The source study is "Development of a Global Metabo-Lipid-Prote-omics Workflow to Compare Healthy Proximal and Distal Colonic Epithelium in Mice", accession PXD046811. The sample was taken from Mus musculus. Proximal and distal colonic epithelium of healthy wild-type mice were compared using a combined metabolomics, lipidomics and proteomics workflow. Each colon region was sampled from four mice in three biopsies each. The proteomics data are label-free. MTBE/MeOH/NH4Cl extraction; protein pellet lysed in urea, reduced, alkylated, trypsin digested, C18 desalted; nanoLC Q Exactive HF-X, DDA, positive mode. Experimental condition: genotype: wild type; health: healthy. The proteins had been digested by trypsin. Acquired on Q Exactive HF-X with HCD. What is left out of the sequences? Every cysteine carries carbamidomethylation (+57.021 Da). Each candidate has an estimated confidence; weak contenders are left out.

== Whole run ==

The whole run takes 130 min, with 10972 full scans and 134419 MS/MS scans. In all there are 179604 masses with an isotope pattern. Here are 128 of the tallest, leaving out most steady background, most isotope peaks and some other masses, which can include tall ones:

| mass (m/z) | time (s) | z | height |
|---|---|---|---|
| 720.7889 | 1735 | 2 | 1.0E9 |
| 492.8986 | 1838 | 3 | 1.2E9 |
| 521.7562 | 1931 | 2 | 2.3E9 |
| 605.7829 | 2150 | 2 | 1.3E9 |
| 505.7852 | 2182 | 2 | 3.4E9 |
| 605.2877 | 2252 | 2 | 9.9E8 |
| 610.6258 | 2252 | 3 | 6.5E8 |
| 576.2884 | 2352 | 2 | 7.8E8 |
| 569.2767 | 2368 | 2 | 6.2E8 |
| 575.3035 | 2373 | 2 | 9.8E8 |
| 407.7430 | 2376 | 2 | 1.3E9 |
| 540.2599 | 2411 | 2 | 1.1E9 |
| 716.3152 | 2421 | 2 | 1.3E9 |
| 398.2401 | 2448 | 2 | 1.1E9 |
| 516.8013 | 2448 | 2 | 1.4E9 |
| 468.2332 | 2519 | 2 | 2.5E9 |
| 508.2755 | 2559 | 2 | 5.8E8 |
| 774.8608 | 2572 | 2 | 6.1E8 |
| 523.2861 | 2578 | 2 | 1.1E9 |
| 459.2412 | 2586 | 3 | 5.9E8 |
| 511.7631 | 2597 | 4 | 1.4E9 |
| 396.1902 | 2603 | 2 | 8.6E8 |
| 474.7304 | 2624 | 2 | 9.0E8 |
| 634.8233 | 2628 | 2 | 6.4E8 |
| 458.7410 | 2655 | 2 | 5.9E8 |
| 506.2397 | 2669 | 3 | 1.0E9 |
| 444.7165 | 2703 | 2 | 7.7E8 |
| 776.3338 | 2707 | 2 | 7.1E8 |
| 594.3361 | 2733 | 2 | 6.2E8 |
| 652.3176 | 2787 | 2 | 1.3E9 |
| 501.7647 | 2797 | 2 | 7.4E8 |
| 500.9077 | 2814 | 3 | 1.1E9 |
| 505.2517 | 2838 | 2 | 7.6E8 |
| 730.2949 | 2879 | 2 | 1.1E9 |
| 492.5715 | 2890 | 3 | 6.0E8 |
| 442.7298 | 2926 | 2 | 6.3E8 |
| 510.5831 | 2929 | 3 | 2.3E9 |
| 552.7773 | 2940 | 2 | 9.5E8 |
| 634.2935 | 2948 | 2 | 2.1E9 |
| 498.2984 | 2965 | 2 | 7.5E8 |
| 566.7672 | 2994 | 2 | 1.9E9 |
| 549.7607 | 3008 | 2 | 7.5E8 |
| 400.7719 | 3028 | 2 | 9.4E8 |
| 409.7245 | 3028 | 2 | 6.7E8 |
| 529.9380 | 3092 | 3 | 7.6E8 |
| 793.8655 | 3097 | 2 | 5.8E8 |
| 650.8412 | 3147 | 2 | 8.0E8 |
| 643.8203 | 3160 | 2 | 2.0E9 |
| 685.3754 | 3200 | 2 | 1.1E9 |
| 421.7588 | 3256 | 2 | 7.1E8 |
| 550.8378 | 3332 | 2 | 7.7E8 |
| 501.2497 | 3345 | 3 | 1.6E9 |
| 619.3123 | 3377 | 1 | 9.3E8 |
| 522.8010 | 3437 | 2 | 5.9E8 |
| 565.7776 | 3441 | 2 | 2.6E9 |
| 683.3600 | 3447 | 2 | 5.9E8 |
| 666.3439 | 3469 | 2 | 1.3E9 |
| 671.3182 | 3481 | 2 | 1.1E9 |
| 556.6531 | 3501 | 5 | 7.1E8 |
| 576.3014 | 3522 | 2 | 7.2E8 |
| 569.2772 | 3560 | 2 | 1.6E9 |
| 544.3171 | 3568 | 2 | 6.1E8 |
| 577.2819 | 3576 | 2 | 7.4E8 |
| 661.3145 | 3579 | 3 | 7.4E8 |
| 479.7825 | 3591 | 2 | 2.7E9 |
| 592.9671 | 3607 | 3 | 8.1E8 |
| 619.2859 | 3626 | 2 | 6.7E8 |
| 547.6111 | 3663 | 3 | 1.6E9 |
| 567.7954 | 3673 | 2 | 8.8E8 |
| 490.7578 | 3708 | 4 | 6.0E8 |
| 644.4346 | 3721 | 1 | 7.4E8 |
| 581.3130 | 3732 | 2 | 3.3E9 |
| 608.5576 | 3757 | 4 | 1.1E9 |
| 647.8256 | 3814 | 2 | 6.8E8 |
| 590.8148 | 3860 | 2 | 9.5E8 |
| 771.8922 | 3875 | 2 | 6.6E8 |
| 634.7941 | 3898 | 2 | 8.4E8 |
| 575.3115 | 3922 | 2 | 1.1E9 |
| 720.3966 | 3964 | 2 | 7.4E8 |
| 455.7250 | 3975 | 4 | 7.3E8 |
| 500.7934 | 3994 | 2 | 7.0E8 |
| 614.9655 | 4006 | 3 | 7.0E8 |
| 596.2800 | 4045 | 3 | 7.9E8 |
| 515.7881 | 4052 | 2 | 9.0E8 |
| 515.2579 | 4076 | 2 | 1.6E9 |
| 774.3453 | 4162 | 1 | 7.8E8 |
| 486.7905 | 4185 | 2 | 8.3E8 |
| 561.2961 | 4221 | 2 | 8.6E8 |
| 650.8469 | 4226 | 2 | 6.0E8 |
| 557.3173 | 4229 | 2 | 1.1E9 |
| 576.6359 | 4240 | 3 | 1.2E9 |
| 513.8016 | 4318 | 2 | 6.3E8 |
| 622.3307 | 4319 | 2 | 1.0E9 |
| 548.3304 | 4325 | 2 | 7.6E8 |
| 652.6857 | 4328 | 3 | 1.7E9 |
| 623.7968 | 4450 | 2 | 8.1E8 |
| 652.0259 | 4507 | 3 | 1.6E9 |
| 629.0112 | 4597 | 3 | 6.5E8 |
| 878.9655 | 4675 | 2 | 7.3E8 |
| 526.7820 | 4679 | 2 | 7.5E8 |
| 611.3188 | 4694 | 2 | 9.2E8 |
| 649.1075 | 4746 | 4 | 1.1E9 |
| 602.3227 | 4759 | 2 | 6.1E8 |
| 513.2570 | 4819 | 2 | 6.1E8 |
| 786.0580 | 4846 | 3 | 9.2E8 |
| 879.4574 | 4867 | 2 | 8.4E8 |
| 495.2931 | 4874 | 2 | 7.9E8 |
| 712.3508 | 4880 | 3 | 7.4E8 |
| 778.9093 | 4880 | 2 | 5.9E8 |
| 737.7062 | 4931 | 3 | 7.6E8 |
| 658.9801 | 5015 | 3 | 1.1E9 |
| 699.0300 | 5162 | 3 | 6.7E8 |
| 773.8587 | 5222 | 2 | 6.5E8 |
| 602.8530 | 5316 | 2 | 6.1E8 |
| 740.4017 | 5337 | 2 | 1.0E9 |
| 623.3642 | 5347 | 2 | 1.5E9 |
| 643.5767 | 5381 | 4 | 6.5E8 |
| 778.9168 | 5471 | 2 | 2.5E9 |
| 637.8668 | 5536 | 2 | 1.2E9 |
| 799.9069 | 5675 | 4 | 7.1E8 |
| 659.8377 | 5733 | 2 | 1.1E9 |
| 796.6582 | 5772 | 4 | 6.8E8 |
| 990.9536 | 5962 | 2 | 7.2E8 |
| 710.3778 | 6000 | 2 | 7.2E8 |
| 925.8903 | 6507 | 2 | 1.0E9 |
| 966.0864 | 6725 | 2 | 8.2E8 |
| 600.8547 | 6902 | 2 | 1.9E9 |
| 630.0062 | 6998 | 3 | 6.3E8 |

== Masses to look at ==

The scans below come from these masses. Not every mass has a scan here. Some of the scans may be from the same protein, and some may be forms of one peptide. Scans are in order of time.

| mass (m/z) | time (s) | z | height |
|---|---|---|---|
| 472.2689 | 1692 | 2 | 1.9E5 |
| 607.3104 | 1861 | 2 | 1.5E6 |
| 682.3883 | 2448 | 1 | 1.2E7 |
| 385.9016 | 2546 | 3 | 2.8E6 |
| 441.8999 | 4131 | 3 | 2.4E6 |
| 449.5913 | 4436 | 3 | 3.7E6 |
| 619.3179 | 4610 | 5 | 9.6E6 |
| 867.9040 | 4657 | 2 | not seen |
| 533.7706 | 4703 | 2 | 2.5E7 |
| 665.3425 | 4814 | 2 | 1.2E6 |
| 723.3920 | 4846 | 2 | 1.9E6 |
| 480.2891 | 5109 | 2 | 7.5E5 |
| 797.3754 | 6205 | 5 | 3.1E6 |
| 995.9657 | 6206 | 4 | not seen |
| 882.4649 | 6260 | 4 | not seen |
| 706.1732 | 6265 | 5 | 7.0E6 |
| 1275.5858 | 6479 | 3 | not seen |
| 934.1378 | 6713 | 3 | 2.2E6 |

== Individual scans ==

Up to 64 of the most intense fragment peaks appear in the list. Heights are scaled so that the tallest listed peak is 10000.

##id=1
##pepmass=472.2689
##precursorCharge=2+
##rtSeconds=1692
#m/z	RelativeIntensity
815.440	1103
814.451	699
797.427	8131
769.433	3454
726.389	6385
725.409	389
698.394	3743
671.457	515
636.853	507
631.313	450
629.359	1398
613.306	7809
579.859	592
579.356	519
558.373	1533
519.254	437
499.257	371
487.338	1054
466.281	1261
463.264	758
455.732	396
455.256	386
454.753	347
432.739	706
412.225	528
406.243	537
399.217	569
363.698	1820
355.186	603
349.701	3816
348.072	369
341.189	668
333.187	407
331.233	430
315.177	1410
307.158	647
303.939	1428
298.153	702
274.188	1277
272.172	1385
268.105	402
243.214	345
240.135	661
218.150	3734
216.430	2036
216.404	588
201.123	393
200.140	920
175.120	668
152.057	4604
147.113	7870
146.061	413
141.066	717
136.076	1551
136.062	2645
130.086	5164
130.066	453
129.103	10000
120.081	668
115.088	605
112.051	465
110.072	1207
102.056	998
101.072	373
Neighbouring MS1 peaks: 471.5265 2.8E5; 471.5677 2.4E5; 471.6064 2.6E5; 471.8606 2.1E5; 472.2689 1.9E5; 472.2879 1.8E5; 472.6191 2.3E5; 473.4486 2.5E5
Candidates, best first:
* GTRPSNLAK	99%
Explained peaks: 147.113 = y1 +K | 218.150 = y2 +A | 331.233 = y3 +L | 629.359 = y6 +PSN | 315.177 = b3 +GTR | 499.257 = b5 +PS | 613.306 = b6 +N | 307.158 = b6^2 | 726.389 = b7 +L | 363.698 = b7^2 | 797.427 = b8 +A | 399.217 = b8^2 | 129.103 = y1-H2O | 130.086 = y1-NH3 | 200.140 = y2-H2O | 201.123 = y2-NH3 | 141.066 = b2-H2O | 298.153 = b3-NH3 | 355.186 = b7-NH3^2 | 698.394 = a7 | 769.433 = a8 | 463.264 = prec-H2O^2

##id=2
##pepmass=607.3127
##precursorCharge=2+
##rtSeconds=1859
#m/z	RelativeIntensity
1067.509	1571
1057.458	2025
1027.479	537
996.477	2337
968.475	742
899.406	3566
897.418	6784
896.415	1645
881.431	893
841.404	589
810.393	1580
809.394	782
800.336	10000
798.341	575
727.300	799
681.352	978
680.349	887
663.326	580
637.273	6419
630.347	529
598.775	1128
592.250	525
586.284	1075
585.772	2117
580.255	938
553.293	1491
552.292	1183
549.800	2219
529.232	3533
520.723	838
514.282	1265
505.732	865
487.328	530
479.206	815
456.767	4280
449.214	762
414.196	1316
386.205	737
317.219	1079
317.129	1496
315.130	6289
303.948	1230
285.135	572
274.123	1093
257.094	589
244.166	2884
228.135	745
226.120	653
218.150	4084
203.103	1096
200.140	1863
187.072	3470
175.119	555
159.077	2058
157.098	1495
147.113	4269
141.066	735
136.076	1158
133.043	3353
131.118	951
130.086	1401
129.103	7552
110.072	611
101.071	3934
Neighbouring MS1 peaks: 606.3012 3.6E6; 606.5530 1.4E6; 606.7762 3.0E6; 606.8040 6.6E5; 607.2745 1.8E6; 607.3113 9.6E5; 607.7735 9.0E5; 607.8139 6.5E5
Candidates, best first:
* DAN(+0.98)GRPDAVVAK	95%
Explained peaks: 147.113 = y1 +K | 218.150 = y2 +A | 317.219 = y3 +V | 487.328 = y5 +AV | 456.767 = y9^2 | 514.282 = y10^2 +N(+0.98) | 549.800 = y11^2 +A | 187.072 = b2 +DA | 727.300 = b7 | 798.341 = b8 +A | 996.477 = b10 +VV | 1067.509 = b11 +A | 129.103 = y1-H2O | 130.086 = y1-NH3 | 200.140 = y2-H2O | 159.077 = a2

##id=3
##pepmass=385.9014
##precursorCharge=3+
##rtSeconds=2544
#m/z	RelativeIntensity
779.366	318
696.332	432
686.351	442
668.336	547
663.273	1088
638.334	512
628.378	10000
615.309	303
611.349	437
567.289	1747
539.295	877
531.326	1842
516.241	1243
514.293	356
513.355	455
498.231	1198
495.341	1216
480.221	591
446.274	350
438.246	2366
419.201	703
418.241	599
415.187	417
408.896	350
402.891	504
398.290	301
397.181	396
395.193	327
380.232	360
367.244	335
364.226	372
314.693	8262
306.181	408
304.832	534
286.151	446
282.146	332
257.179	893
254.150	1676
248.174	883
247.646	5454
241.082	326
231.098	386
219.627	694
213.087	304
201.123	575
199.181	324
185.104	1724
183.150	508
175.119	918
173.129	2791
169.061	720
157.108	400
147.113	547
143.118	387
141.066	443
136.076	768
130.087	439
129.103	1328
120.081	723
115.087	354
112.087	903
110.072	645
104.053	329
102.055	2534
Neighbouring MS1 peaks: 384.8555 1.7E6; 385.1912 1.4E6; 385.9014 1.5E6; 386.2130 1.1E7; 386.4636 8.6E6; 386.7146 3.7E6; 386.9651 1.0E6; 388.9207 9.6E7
Candidates, best first:
* KVVEHGLFVK	55%
Explained peaks: 147.113 = y1 +K | 514.293 = y9^2 | 129.103 = y1-H2O | 130.087 = y1-NH3 | 380.232 = prec-NH3^3 | 102.055 = immonium E | 110.072 = immonium H | 120.081 = immonium F

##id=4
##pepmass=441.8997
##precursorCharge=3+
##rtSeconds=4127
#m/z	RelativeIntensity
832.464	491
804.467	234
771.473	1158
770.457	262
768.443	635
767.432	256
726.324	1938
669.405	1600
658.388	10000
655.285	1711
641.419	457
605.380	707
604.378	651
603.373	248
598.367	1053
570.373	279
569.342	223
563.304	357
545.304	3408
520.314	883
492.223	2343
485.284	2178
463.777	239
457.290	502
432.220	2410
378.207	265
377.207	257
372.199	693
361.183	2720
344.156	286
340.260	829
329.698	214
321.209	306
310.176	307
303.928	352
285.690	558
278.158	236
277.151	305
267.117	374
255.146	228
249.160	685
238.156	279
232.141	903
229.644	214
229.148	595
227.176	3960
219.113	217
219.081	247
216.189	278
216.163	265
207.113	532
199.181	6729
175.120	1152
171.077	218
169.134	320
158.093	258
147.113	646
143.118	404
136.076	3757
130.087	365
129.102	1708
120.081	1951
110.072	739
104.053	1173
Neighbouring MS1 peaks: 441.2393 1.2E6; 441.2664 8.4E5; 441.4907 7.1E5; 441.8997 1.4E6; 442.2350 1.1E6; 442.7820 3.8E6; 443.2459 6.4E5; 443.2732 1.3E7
Candidates, best first:
* TRNLLAYMGER	99%
Explained peaks: 175.120 = y1 +R | 361.183 = y3 +GE | 492.223 = y4 +M | 655.285 = y5 +Y | 726.324 = y6 +A | 372.199 = b3 +TRN | 485.284 = b4 +L | 598.367 = b5 +L | 669.405 = b6 +A | 832.464 = b7 +Y | 158.093 = y1-NH3 | 344.156 = y3-NH3 | 457.290 = a4 | 570.373 = a5 | 804.467 = a7 | 104.053 = immonium M | 136.076 = immonium Y
Probable co-eluting peptide: IILLAEGR [z=2] - 227.176 = b2 | 232.141 = y2 | 340.260 = b3 | 432.220 = y4 | 545.304 = y5 | 658.388 = y6 | 771.473 = y7

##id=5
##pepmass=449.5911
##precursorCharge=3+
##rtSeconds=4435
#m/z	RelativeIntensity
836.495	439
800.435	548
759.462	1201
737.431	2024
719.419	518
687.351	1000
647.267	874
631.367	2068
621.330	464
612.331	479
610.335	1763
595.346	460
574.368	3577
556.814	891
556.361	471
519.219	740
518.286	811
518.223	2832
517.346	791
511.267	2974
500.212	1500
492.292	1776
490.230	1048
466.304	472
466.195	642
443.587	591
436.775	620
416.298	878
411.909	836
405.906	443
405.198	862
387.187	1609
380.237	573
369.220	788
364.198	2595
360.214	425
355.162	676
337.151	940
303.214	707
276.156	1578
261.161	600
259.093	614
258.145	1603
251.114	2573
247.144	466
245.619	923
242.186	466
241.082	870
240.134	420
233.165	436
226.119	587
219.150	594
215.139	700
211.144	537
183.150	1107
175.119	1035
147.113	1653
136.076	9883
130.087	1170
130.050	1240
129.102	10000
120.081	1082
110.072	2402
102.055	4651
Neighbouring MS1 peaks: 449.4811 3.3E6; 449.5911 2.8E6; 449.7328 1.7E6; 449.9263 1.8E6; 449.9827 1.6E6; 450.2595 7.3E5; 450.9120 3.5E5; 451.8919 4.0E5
Candidates, best first:
* (+42.01)-AHIFVYGTLKR	99%
Explained peaks: 175.119 = y1 +R | 303.214 = y2 +K | 416.298 = y3 +L | 517.346 = y4 +T | 574.368 = y5 +G | 737.431 = y6 +Y | 369.220 = y6^2 | 836.495 = y7 +V | 492.292 = y8^2 +F | 411.909 = y10^3 +HI | 251.114 = b2 +(+42.01)-AH | 364.198 = b3 +I | 511.267 = b4 +F | 610.335 = b5 +V | 556.361 = y5-H2O | 719.419 = y6-H2O | 360.214 = y6-H2O^2 | 443.587 = prec-H2O^3 | 215.139 = internal TL | 219.150 = internal FV-CO | 233.165 = internal IF-CO | 242.186 = internal LK | 247.144 = internal FV | 261.161 = internal IF | 110.072 = immonium H | 120.081 = immonium F | 136.076 = immonium Y
Probable co-eluting peptide: EDKYEEEIKLLEEK [z=4] - 147.113 = y1 | 276.156 = y2 | 405.198 = y3 | 518.286 = y4 | 631.367 = y5 | 759.462 = y6

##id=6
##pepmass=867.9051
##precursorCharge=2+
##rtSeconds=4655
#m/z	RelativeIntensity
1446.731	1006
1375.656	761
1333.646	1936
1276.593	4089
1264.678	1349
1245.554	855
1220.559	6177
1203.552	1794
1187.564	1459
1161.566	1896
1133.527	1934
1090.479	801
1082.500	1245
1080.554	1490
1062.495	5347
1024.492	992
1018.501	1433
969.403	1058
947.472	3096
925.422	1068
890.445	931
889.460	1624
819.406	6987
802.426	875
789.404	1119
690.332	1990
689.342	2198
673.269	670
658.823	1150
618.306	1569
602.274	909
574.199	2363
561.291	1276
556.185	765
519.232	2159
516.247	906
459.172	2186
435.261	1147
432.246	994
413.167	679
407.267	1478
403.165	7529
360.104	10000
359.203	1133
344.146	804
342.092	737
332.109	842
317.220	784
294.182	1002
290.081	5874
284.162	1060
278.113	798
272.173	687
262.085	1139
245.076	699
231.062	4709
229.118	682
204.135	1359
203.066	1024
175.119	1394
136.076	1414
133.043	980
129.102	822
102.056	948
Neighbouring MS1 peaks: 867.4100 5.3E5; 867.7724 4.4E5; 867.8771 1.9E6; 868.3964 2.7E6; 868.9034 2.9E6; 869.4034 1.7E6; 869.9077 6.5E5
Candidates, best first:
* STLSTYLEDCKFDR	90%
Explained peaks: 175.119 = y1 +R | 969.403 = y7 | 1082.500 = y8 +L | 1245.554 = y9 +Y | 284.162 = b3-H2O | 102.056 = immonium E | 133.043 = immonium C(cam) | 136.076 = immonium Y

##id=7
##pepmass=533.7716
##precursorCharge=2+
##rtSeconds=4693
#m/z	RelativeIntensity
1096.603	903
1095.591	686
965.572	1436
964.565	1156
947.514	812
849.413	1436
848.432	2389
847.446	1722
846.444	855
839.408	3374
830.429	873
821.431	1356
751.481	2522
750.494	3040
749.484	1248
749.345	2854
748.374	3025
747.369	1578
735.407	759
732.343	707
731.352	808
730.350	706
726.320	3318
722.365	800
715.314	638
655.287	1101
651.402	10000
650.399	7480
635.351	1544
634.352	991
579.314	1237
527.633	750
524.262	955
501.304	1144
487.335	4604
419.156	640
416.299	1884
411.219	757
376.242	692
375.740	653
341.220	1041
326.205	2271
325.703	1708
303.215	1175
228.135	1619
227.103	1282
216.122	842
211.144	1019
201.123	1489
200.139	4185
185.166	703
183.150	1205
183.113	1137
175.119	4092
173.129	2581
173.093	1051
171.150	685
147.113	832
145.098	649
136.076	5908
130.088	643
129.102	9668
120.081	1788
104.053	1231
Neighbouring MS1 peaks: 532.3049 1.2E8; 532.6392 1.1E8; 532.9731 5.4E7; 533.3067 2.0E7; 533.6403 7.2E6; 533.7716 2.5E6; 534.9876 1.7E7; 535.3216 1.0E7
Compared with scan 4, this peptide measures about 257.15 Da lighter. Recurring here: scan 4's y1, y5 and y6. Moved by the same mass: that scan's b4 to 228.135 (b2 here), b5 to 341.220 (b3 here).
Candidates, best first:
* NLLAYMGER	99%
Explained peaks: 175.119 = y1 +R | 655.287 = y5 | 726.320 = y6 +A | 839.408 = y7 +L | 228.135 = b2 +NL | 341.220 = b3 +L | 200.139 = a2 | 104.053 = immonium M | 136.076 = immonium Y

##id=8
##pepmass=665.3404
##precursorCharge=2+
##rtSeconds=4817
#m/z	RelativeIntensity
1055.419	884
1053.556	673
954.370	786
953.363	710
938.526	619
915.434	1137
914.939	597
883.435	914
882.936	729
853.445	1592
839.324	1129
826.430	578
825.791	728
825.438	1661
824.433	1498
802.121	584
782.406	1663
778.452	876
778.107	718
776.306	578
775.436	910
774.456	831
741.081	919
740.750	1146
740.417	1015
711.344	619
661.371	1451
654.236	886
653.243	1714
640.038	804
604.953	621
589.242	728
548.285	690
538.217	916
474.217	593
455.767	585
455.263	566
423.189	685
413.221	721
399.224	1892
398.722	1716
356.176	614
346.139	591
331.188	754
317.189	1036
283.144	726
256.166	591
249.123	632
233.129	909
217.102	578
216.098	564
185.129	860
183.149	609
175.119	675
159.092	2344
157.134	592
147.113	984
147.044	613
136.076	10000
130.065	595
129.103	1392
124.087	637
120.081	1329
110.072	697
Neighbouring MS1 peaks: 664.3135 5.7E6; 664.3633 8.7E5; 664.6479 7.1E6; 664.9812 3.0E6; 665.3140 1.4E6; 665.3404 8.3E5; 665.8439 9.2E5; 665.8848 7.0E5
Candidates, best first:
* EFSLAGGIWHGR	90%
Explained peaks: 175.119 = y1 +R | 782.406 = y7 | 853.445 = y8 +A | 1053.556 = y10 +SL | 346.139 = b3-H2O | 249.123 = a2 | 110.072 = immonium H | 120.081 = immonium F | 159.092 = immonium W

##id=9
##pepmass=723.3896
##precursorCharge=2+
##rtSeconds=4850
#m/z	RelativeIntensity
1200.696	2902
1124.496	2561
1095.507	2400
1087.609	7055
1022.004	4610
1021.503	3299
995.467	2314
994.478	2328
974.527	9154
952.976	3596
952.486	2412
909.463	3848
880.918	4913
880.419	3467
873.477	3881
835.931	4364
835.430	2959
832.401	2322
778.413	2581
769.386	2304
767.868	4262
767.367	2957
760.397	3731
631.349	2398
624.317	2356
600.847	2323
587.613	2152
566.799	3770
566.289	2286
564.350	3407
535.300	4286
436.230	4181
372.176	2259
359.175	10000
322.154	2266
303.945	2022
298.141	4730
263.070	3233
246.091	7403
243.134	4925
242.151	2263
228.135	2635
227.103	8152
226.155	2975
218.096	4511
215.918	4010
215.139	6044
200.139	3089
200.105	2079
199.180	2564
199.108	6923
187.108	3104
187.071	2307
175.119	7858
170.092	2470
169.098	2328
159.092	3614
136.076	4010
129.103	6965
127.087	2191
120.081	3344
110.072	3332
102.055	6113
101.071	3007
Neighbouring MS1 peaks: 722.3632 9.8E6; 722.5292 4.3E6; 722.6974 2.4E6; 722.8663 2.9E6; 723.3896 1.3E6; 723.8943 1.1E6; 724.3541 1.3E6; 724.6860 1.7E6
Candidates, best first:
* NMLLTLEQEAKR	90%
Explained peaks: 175.119 = y1 +R | 631.349 = y5 | 760.397 = y6 +E | 873.477 = y7 +L | 974.527 = y8 +T | 1087.609 = y9 +L | 1200.696 = y10 +L | 600.847 = y10^2 | 246.091 = b2 +NM | 359.175 = b3 +L | 535.300 = y9-H2O^2 | 218.096 = a2 | 101.071 = immonium Q | 102.055 = immonium E

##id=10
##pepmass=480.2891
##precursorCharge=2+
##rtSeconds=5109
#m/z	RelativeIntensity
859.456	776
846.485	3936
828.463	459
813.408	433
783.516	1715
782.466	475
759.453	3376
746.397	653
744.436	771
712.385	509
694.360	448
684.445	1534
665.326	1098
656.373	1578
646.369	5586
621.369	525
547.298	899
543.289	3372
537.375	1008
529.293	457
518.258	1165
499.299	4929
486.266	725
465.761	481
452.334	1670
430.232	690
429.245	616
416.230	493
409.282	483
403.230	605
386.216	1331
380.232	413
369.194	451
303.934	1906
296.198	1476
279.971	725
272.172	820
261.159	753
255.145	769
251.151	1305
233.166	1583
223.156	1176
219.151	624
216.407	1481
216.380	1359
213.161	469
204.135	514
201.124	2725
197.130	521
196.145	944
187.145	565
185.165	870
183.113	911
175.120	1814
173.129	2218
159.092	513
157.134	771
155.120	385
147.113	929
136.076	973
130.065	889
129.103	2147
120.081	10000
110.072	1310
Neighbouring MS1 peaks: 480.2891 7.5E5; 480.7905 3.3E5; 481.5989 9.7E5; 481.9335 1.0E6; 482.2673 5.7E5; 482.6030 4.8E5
Candidates, best first:
* LSLFLNPR	99%
Explained peaks: 175.120 = y1 +R | 272.172 = y2 +P | 386.216 = y3 +N | 499.299 = y4 +L | 646.369 = y5 +F | 759.453 = y6 +L | 380.232 = y6^2 | 846.485 = y7 +S | 201.124 = b2 +LS | 255.145 = y2-NH3 | 183.113 = b2-H2O | 296.198 = b3-H2O | 173.129 = a2 | 233.166 = internal LF-CO | 261.159 = internal LF | 120.081 = immonium F

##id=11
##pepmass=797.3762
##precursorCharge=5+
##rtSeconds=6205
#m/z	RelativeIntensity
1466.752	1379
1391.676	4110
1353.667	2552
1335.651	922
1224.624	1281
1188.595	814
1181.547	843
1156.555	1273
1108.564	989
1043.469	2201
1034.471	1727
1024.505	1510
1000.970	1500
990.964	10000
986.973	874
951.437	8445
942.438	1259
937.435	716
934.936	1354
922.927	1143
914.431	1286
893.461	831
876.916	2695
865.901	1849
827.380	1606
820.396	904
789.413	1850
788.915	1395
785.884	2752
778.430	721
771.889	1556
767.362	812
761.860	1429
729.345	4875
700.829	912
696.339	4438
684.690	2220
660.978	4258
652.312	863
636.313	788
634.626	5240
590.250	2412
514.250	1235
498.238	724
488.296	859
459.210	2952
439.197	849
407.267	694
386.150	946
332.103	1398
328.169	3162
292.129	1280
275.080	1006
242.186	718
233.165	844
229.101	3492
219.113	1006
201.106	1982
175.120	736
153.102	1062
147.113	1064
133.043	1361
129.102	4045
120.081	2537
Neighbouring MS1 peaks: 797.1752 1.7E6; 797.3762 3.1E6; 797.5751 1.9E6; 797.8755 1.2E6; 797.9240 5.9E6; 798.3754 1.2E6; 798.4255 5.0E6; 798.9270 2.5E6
Candidates, best first:
* AFITHSGSHGIYEGICNGVPMVMMPLFGDQMDNAKR selected as M+2	99%
Explained peaks: 175.120 = y1 +R | 488.296 = y4 +NAK | 1034.471 = y9 | 1181.547 = y10 +F | 1391.676 = y12 +PL | 696.339 = y12^2 | 761.860 = y13^2 +M | 827.380 = y14^2 +M | 876.916 = y15^2 +V | 942.438 = y16^2 +M | 990.964 = y17^2 +P | 660.978 = y17^3 | 219.113 = b2 +AF | 498.238 = b10^2 | 1108.564 = b11 +I | 636.313 = b12^2 +Y | 700.829 = b13^2 +E | 729.345 = b14^2 +G | 785.884 = b15^2 +I | 865.901 = b16^2 +C | 922.927 = b17^2 +N | 951.437 = b18^2 +G | 634.626 = b18^3 | 1000.970 = b19^2 +V | 820.396 = b23^3 | 201.106 = b2-H2O | 229.101 = internal PM | 275.080 = internal CN | 328.169 = internal VPM | 332.103 = internal CNG | 459.210 = internal PMVM | 590.250 = internal PMVMM | 120.081 = immonium F | 133.043 = immonium C(cam)

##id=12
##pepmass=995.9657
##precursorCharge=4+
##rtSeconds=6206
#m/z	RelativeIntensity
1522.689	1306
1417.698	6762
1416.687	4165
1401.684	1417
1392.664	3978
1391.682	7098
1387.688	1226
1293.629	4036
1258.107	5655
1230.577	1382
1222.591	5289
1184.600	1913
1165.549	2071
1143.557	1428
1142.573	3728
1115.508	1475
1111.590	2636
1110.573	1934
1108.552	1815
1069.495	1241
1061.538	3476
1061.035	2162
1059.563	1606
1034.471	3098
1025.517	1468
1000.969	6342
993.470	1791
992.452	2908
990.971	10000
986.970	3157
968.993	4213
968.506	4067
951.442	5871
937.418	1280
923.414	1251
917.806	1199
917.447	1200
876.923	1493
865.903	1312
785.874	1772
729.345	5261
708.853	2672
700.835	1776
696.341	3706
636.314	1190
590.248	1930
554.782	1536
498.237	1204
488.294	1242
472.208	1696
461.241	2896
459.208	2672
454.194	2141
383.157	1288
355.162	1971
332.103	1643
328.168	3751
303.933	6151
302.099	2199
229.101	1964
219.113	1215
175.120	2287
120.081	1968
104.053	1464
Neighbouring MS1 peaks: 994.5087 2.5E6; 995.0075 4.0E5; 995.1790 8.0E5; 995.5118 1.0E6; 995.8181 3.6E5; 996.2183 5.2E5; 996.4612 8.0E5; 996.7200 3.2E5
Candidates, best first:
* AFITHSGSHGIYEGICNGVPMVMMPLFGDQMDNAKR	90%
Explained peaks: 175.120 = y1 +R | 488.294 = y4 +NAK | 1034.471 = y9 | 1391.682 = y12 +PLF | 696.341 = y12^2 | 876.923 = y15^2 +VMM | 990.971 = y17^2 +PM | 219.113 = b2 +AF | 498.237 = b10^2 | 1108.552 = b11 +I | 554.782 = b11^2 | 636.314 = b12^2 +Y | 700.835 = b13^2 +E | 729.345 = b14^2 +G | 865.903 = b16^2 +IC | 951.442 = b18^2 +NG | 1000.969 = b19^2 +V | 992.452 = b19-NH3^2 | 328.168 = internal VPM | 332.103 = internal CNG | 459.208 = internal PMVM | 590.248 = internal PMVMM | 104.053 = immonium M | 120.081 = immonium F

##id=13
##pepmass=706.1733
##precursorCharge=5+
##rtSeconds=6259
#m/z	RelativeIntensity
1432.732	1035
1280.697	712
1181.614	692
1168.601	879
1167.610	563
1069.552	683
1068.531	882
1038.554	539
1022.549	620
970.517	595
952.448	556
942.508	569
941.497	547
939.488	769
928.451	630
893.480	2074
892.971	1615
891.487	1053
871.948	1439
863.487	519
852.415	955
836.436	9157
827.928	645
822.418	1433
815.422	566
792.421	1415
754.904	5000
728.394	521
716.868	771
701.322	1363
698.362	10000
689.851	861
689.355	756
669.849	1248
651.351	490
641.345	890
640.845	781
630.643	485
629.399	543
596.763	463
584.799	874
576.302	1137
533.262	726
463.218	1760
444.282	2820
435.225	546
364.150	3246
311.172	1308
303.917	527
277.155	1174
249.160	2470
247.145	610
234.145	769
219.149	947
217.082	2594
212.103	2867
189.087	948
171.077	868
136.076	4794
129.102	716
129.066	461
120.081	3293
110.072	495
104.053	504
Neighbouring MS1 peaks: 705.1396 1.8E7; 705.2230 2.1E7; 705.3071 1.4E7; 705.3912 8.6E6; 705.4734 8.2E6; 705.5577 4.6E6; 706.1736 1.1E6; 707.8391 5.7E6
Candidates, best first:
* TDFVLEFPRPVMPNVIYIGGINCHQGKPLSK	99%
Explained peaks: 234.145 = y2 +SK | 444.282 = y4 +PL | 629.399 = y6 +GK | 1168.601 = y10 | 584.799 = y10^2 | 641.345 = y11^2 +I | 669.849 = y12^2 +G | 698.362 = y13^2 +G | 754.904 = y14^2 +I | 836.436 = y15^2 +Y | 892.971 = y16^2 +I | 942.508 = y17^2 +V | 941.497 = y25^3 | 217.082 = b2 +TD | 364.150 = b3 +F | 463.218 = b4 +V | 576.302 = b5 +L | 852.415 = b7 +EF | 651.351 = b11^2 | 1432.732 = b12 +M | 716.868 = b12^2 | 822.418 = b14^2 +PN | 871.948 = b15^2 +V | 129.102 = y1-H2O | 689.355 = y13-H2O^2 | 689.851 = y13-NH3^2 | 827.928 = y15-NH3^2 | 1280.697 = y23-H2O^2 | 189.087 = a2 | 435.225 = a4 | 212.103 = internal PN | 219.149 = internal FV-CO | 247.145 = internal FV | 249.160 = internal IY-CO | 277.155 = internal IY | 311.172 = internal PNV | 104.053 = immonium M | 110.072 = immonium H | 120.081 = immonium F | 136.076 = immonium Y | 893.480 = y16^2 isotope

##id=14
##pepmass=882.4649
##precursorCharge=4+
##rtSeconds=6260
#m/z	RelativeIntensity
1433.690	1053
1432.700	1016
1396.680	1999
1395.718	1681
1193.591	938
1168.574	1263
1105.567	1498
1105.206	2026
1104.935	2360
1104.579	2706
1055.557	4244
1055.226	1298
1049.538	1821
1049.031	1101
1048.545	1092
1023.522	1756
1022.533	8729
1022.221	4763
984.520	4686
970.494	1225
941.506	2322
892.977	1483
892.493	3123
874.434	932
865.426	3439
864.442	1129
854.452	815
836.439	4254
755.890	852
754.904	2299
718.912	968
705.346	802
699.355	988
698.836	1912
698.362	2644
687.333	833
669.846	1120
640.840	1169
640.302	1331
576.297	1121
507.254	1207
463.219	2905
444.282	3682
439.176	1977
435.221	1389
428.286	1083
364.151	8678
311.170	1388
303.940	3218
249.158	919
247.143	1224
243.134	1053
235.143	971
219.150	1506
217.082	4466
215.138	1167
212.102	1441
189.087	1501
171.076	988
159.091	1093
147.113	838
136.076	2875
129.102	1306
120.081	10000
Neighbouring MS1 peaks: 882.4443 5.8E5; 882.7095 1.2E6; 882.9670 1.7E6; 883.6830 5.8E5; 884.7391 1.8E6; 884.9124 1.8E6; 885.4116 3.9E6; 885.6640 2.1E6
Same neutral mass as scan 13, in a different charge state and at about the same time. Shared peaks include that scan's b5, y4, y12^2, y13^2, y14^2, y15^2, y16^2 and y25^3.
Candidates, best first:
* TDFVLEFPRPVMPNVIYIGGINCHQGKPLSK	99%
Explained peaks: 147.113 = y1 +K | 444.282 = y4 +PLS | 669.846 = y12^2 | 1395.718 = y13 +G | 698.362 = y13^2 | 754.904 = y14^2 +I | 836.439 = y15^2 +Y | 892.977 = y16^2 +I | 941.506 = y25^3 | 984.520 = y26^3 +E | 1022.221 = y27^3 +L | 217.082 = b2 +TD | 364.151 = b3 +F | 463.219 = b4 +V | 576.297 = b5 +L | 705.346 = b6 +E | 1105.567 = b9 +FPR | 129.102 = y1-H2O | 1104.579 = y20-H2O^2 | 687.333 = b6-H2O | 189.087 = a2 | 435.221 = a4 | 212.102 = internal PN | 215.138 = internal LE-CO | 219.150 = internal FV-CO | 243.134 = internal LE | 247.143 = internal FV | 311.170 = internal PNV | 120.081 = immonium F | 136.076 = immonium Y

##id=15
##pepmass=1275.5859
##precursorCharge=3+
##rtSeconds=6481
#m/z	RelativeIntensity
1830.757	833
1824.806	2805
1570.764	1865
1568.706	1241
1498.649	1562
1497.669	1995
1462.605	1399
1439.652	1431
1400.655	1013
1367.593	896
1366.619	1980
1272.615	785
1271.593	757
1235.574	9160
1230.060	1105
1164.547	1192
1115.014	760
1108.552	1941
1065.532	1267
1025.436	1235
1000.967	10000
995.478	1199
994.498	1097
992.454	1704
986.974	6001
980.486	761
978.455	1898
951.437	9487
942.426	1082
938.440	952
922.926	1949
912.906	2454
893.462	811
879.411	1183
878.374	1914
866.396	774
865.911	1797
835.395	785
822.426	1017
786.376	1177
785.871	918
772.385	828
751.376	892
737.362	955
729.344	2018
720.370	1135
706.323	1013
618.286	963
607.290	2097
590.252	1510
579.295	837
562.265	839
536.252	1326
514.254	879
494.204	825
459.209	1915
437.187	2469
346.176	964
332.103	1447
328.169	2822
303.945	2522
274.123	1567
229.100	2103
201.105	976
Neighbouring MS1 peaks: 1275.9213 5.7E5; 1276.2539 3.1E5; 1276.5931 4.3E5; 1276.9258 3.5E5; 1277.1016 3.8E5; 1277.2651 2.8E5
Relative to scan 12, the neutral mass is about 156.10 Da lighter. Shared peaks include scan 12's b11, b14^2, b16^2, b18^2 and b19^2. Shifted by that mass, divided by the ion's charge: that scan's y9 to 878.374 (y8 here), y12 to 1235.574 (y11 here), y12^2 to 618.286 (y11^2 here), y17^2 to 912.906 (y16^2 here).
Candidates, best first:
* AFITHSGSHGIYEGICNGVPMVMMPLFGDQMDNAK	99%
Explained peaks: 706.323 = y6 | 878.374 = y8 +GD | 1025.436 = y9 +F | 1235.574 = y11 +PL | 618.286 = y11^2 | 1366.619 = y12 +M | 1497.669 = y13 +M | 1824.806 = y16 +PMV | 912.906 = y16^2 | 938.440 = b9 | 995.478 = b10 +G | 1108.552 = b11 +I | 1271.593 = b12 +Y | 1400.655 = b13 +E | 729.344 = b14^2 +G | 1570.764 = b15 +I | 785.871 = b15^2 | 865.911 = b16^2 +C | 922.926 = b17^2 +N | 951.437 = b18^2 +G | 1000.967 = b19^2 +V | 1115.014 = b21^2 +PM | 1164.547 = b22^2 +V | 1230.060 = b23^2 +M | 201.105 = b2-H2O | 1439.652 = b14-H2O | 942.426 = b18-H2O^2 | 992.454 = b19-NH3^2 | 229.100 = internal PM | 274.123 = internal IC | 328.169 = internal VPM | 332.103 = internal CNG | 459.209 = internal PMVM | 590.252 = internal PMVMM | 786.376 = b15^2 isotope

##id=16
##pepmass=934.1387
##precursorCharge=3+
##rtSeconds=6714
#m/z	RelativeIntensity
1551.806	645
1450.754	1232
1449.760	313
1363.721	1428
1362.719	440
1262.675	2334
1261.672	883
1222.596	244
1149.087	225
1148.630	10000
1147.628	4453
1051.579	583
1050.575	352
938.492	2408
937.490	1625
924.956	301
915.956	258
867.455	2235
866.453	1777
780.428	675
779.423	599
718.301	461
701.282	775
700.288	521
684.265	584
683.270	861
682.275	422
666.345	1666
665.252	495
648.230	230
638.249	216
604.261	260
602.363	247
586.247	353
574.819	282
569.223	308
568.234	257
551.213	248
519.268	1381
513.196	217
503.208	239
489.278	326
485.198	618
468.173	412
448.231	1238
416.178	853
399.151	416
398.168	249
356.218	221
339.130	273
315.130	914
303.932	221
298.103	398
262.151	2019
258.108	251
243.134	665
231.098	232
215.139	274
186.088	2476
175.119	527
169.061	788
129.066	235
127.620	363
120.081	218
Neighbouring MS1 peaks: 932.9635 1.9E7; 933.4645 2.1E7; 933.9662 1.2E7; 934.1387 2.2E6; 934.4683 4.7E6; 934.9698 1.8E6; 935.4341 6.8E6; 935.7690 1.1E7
Candidates, best first:
* IELFCTEYQNNKNSLETLLGSIGR selected as M+1	60%
Explained peaks: 175.119 = y1 +R | 489.278 = y5 | 602.363 = y6 +L | 1222.596 = y21^2 | 243.134 = b2 +IE | 356.218 = b3 +L | 215.139 = a2 | 120.081 = immonium F

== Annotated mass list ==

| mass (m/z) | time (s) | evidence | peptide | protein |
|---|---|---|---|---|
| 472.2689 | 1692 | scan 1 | GTRPSNLAK | Ugt1a7 (or a close relative) |
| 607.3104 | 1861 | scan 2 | DAN(+0.98)GRPDAVVAK | Usp4 |
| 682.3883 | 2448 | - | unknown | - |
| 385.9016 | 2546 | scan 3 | KVVEHGLFVK (uncertain) | Usp4, if the peptide is right |
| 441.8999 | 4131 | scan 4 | TRNLLAYMGER | Ugt1a7 |
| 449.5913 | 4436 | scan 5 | (+42.01)-AHIFVYGTLKR | Ggact |
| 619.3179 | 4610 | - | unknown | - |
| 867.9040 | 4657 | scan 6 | STLSTYLEDCKFDR | Commd3 |
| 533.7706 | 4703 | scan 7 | NLLAYMGER | Ugt1a7 |
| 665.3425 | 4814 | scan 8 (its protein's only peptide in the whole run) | EFSLAGGIWHGR | Atxn2l (or a close relative) (rests on one peptide) |
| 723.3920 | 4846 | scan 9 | NMLLTLEQEAKR | Mrpl47 |
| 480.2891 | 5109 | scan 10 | LSLFLNPR | Myd88 |
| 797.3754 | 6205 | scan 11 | AFITHSGSHGIYEGICNGVPMVMMPLFGDQMDNAKR selected as M+2 | Ugt1a7 (or a close relative) |
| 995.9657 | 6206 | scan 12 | AFITHSGSHGIYEGICNGVPMVMMPLFGDQMDNAKR | Ugt1a7 (or a close relative) |
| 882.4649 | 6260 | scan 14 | TDFVLEFPRPVMPNVIYIGGINCHQGKPLSK | Ugt1a7 |
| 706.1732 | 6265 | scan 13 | TDFVLEFPRPVMPNVIYIGGINCHQGKPLSK | Ugt1a7 |
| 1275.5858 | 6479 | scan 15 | AFITHSGSHGIYEGICNGVPMVMMPLFGDQMDNAK | Ugt1a7 (or a close relative) |
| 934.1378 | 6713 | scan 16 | IELFCTEYQNNKNSLETLLGSIGR selected as M+1 (uncertain) | Commd3, if the peptide is right |

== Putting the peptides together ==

- Scans 1, 4, 7, 11, 12, 13, 14 and 15: 6 peptides of UDP-glucuronosyltransferase 1A7 (Ugt1a7, Q6ZQM8). These scans cover residues 208-218, 256-286, 337-345 and 366-401 of its 531 residues. 3 of the peptides could also come from a close relative.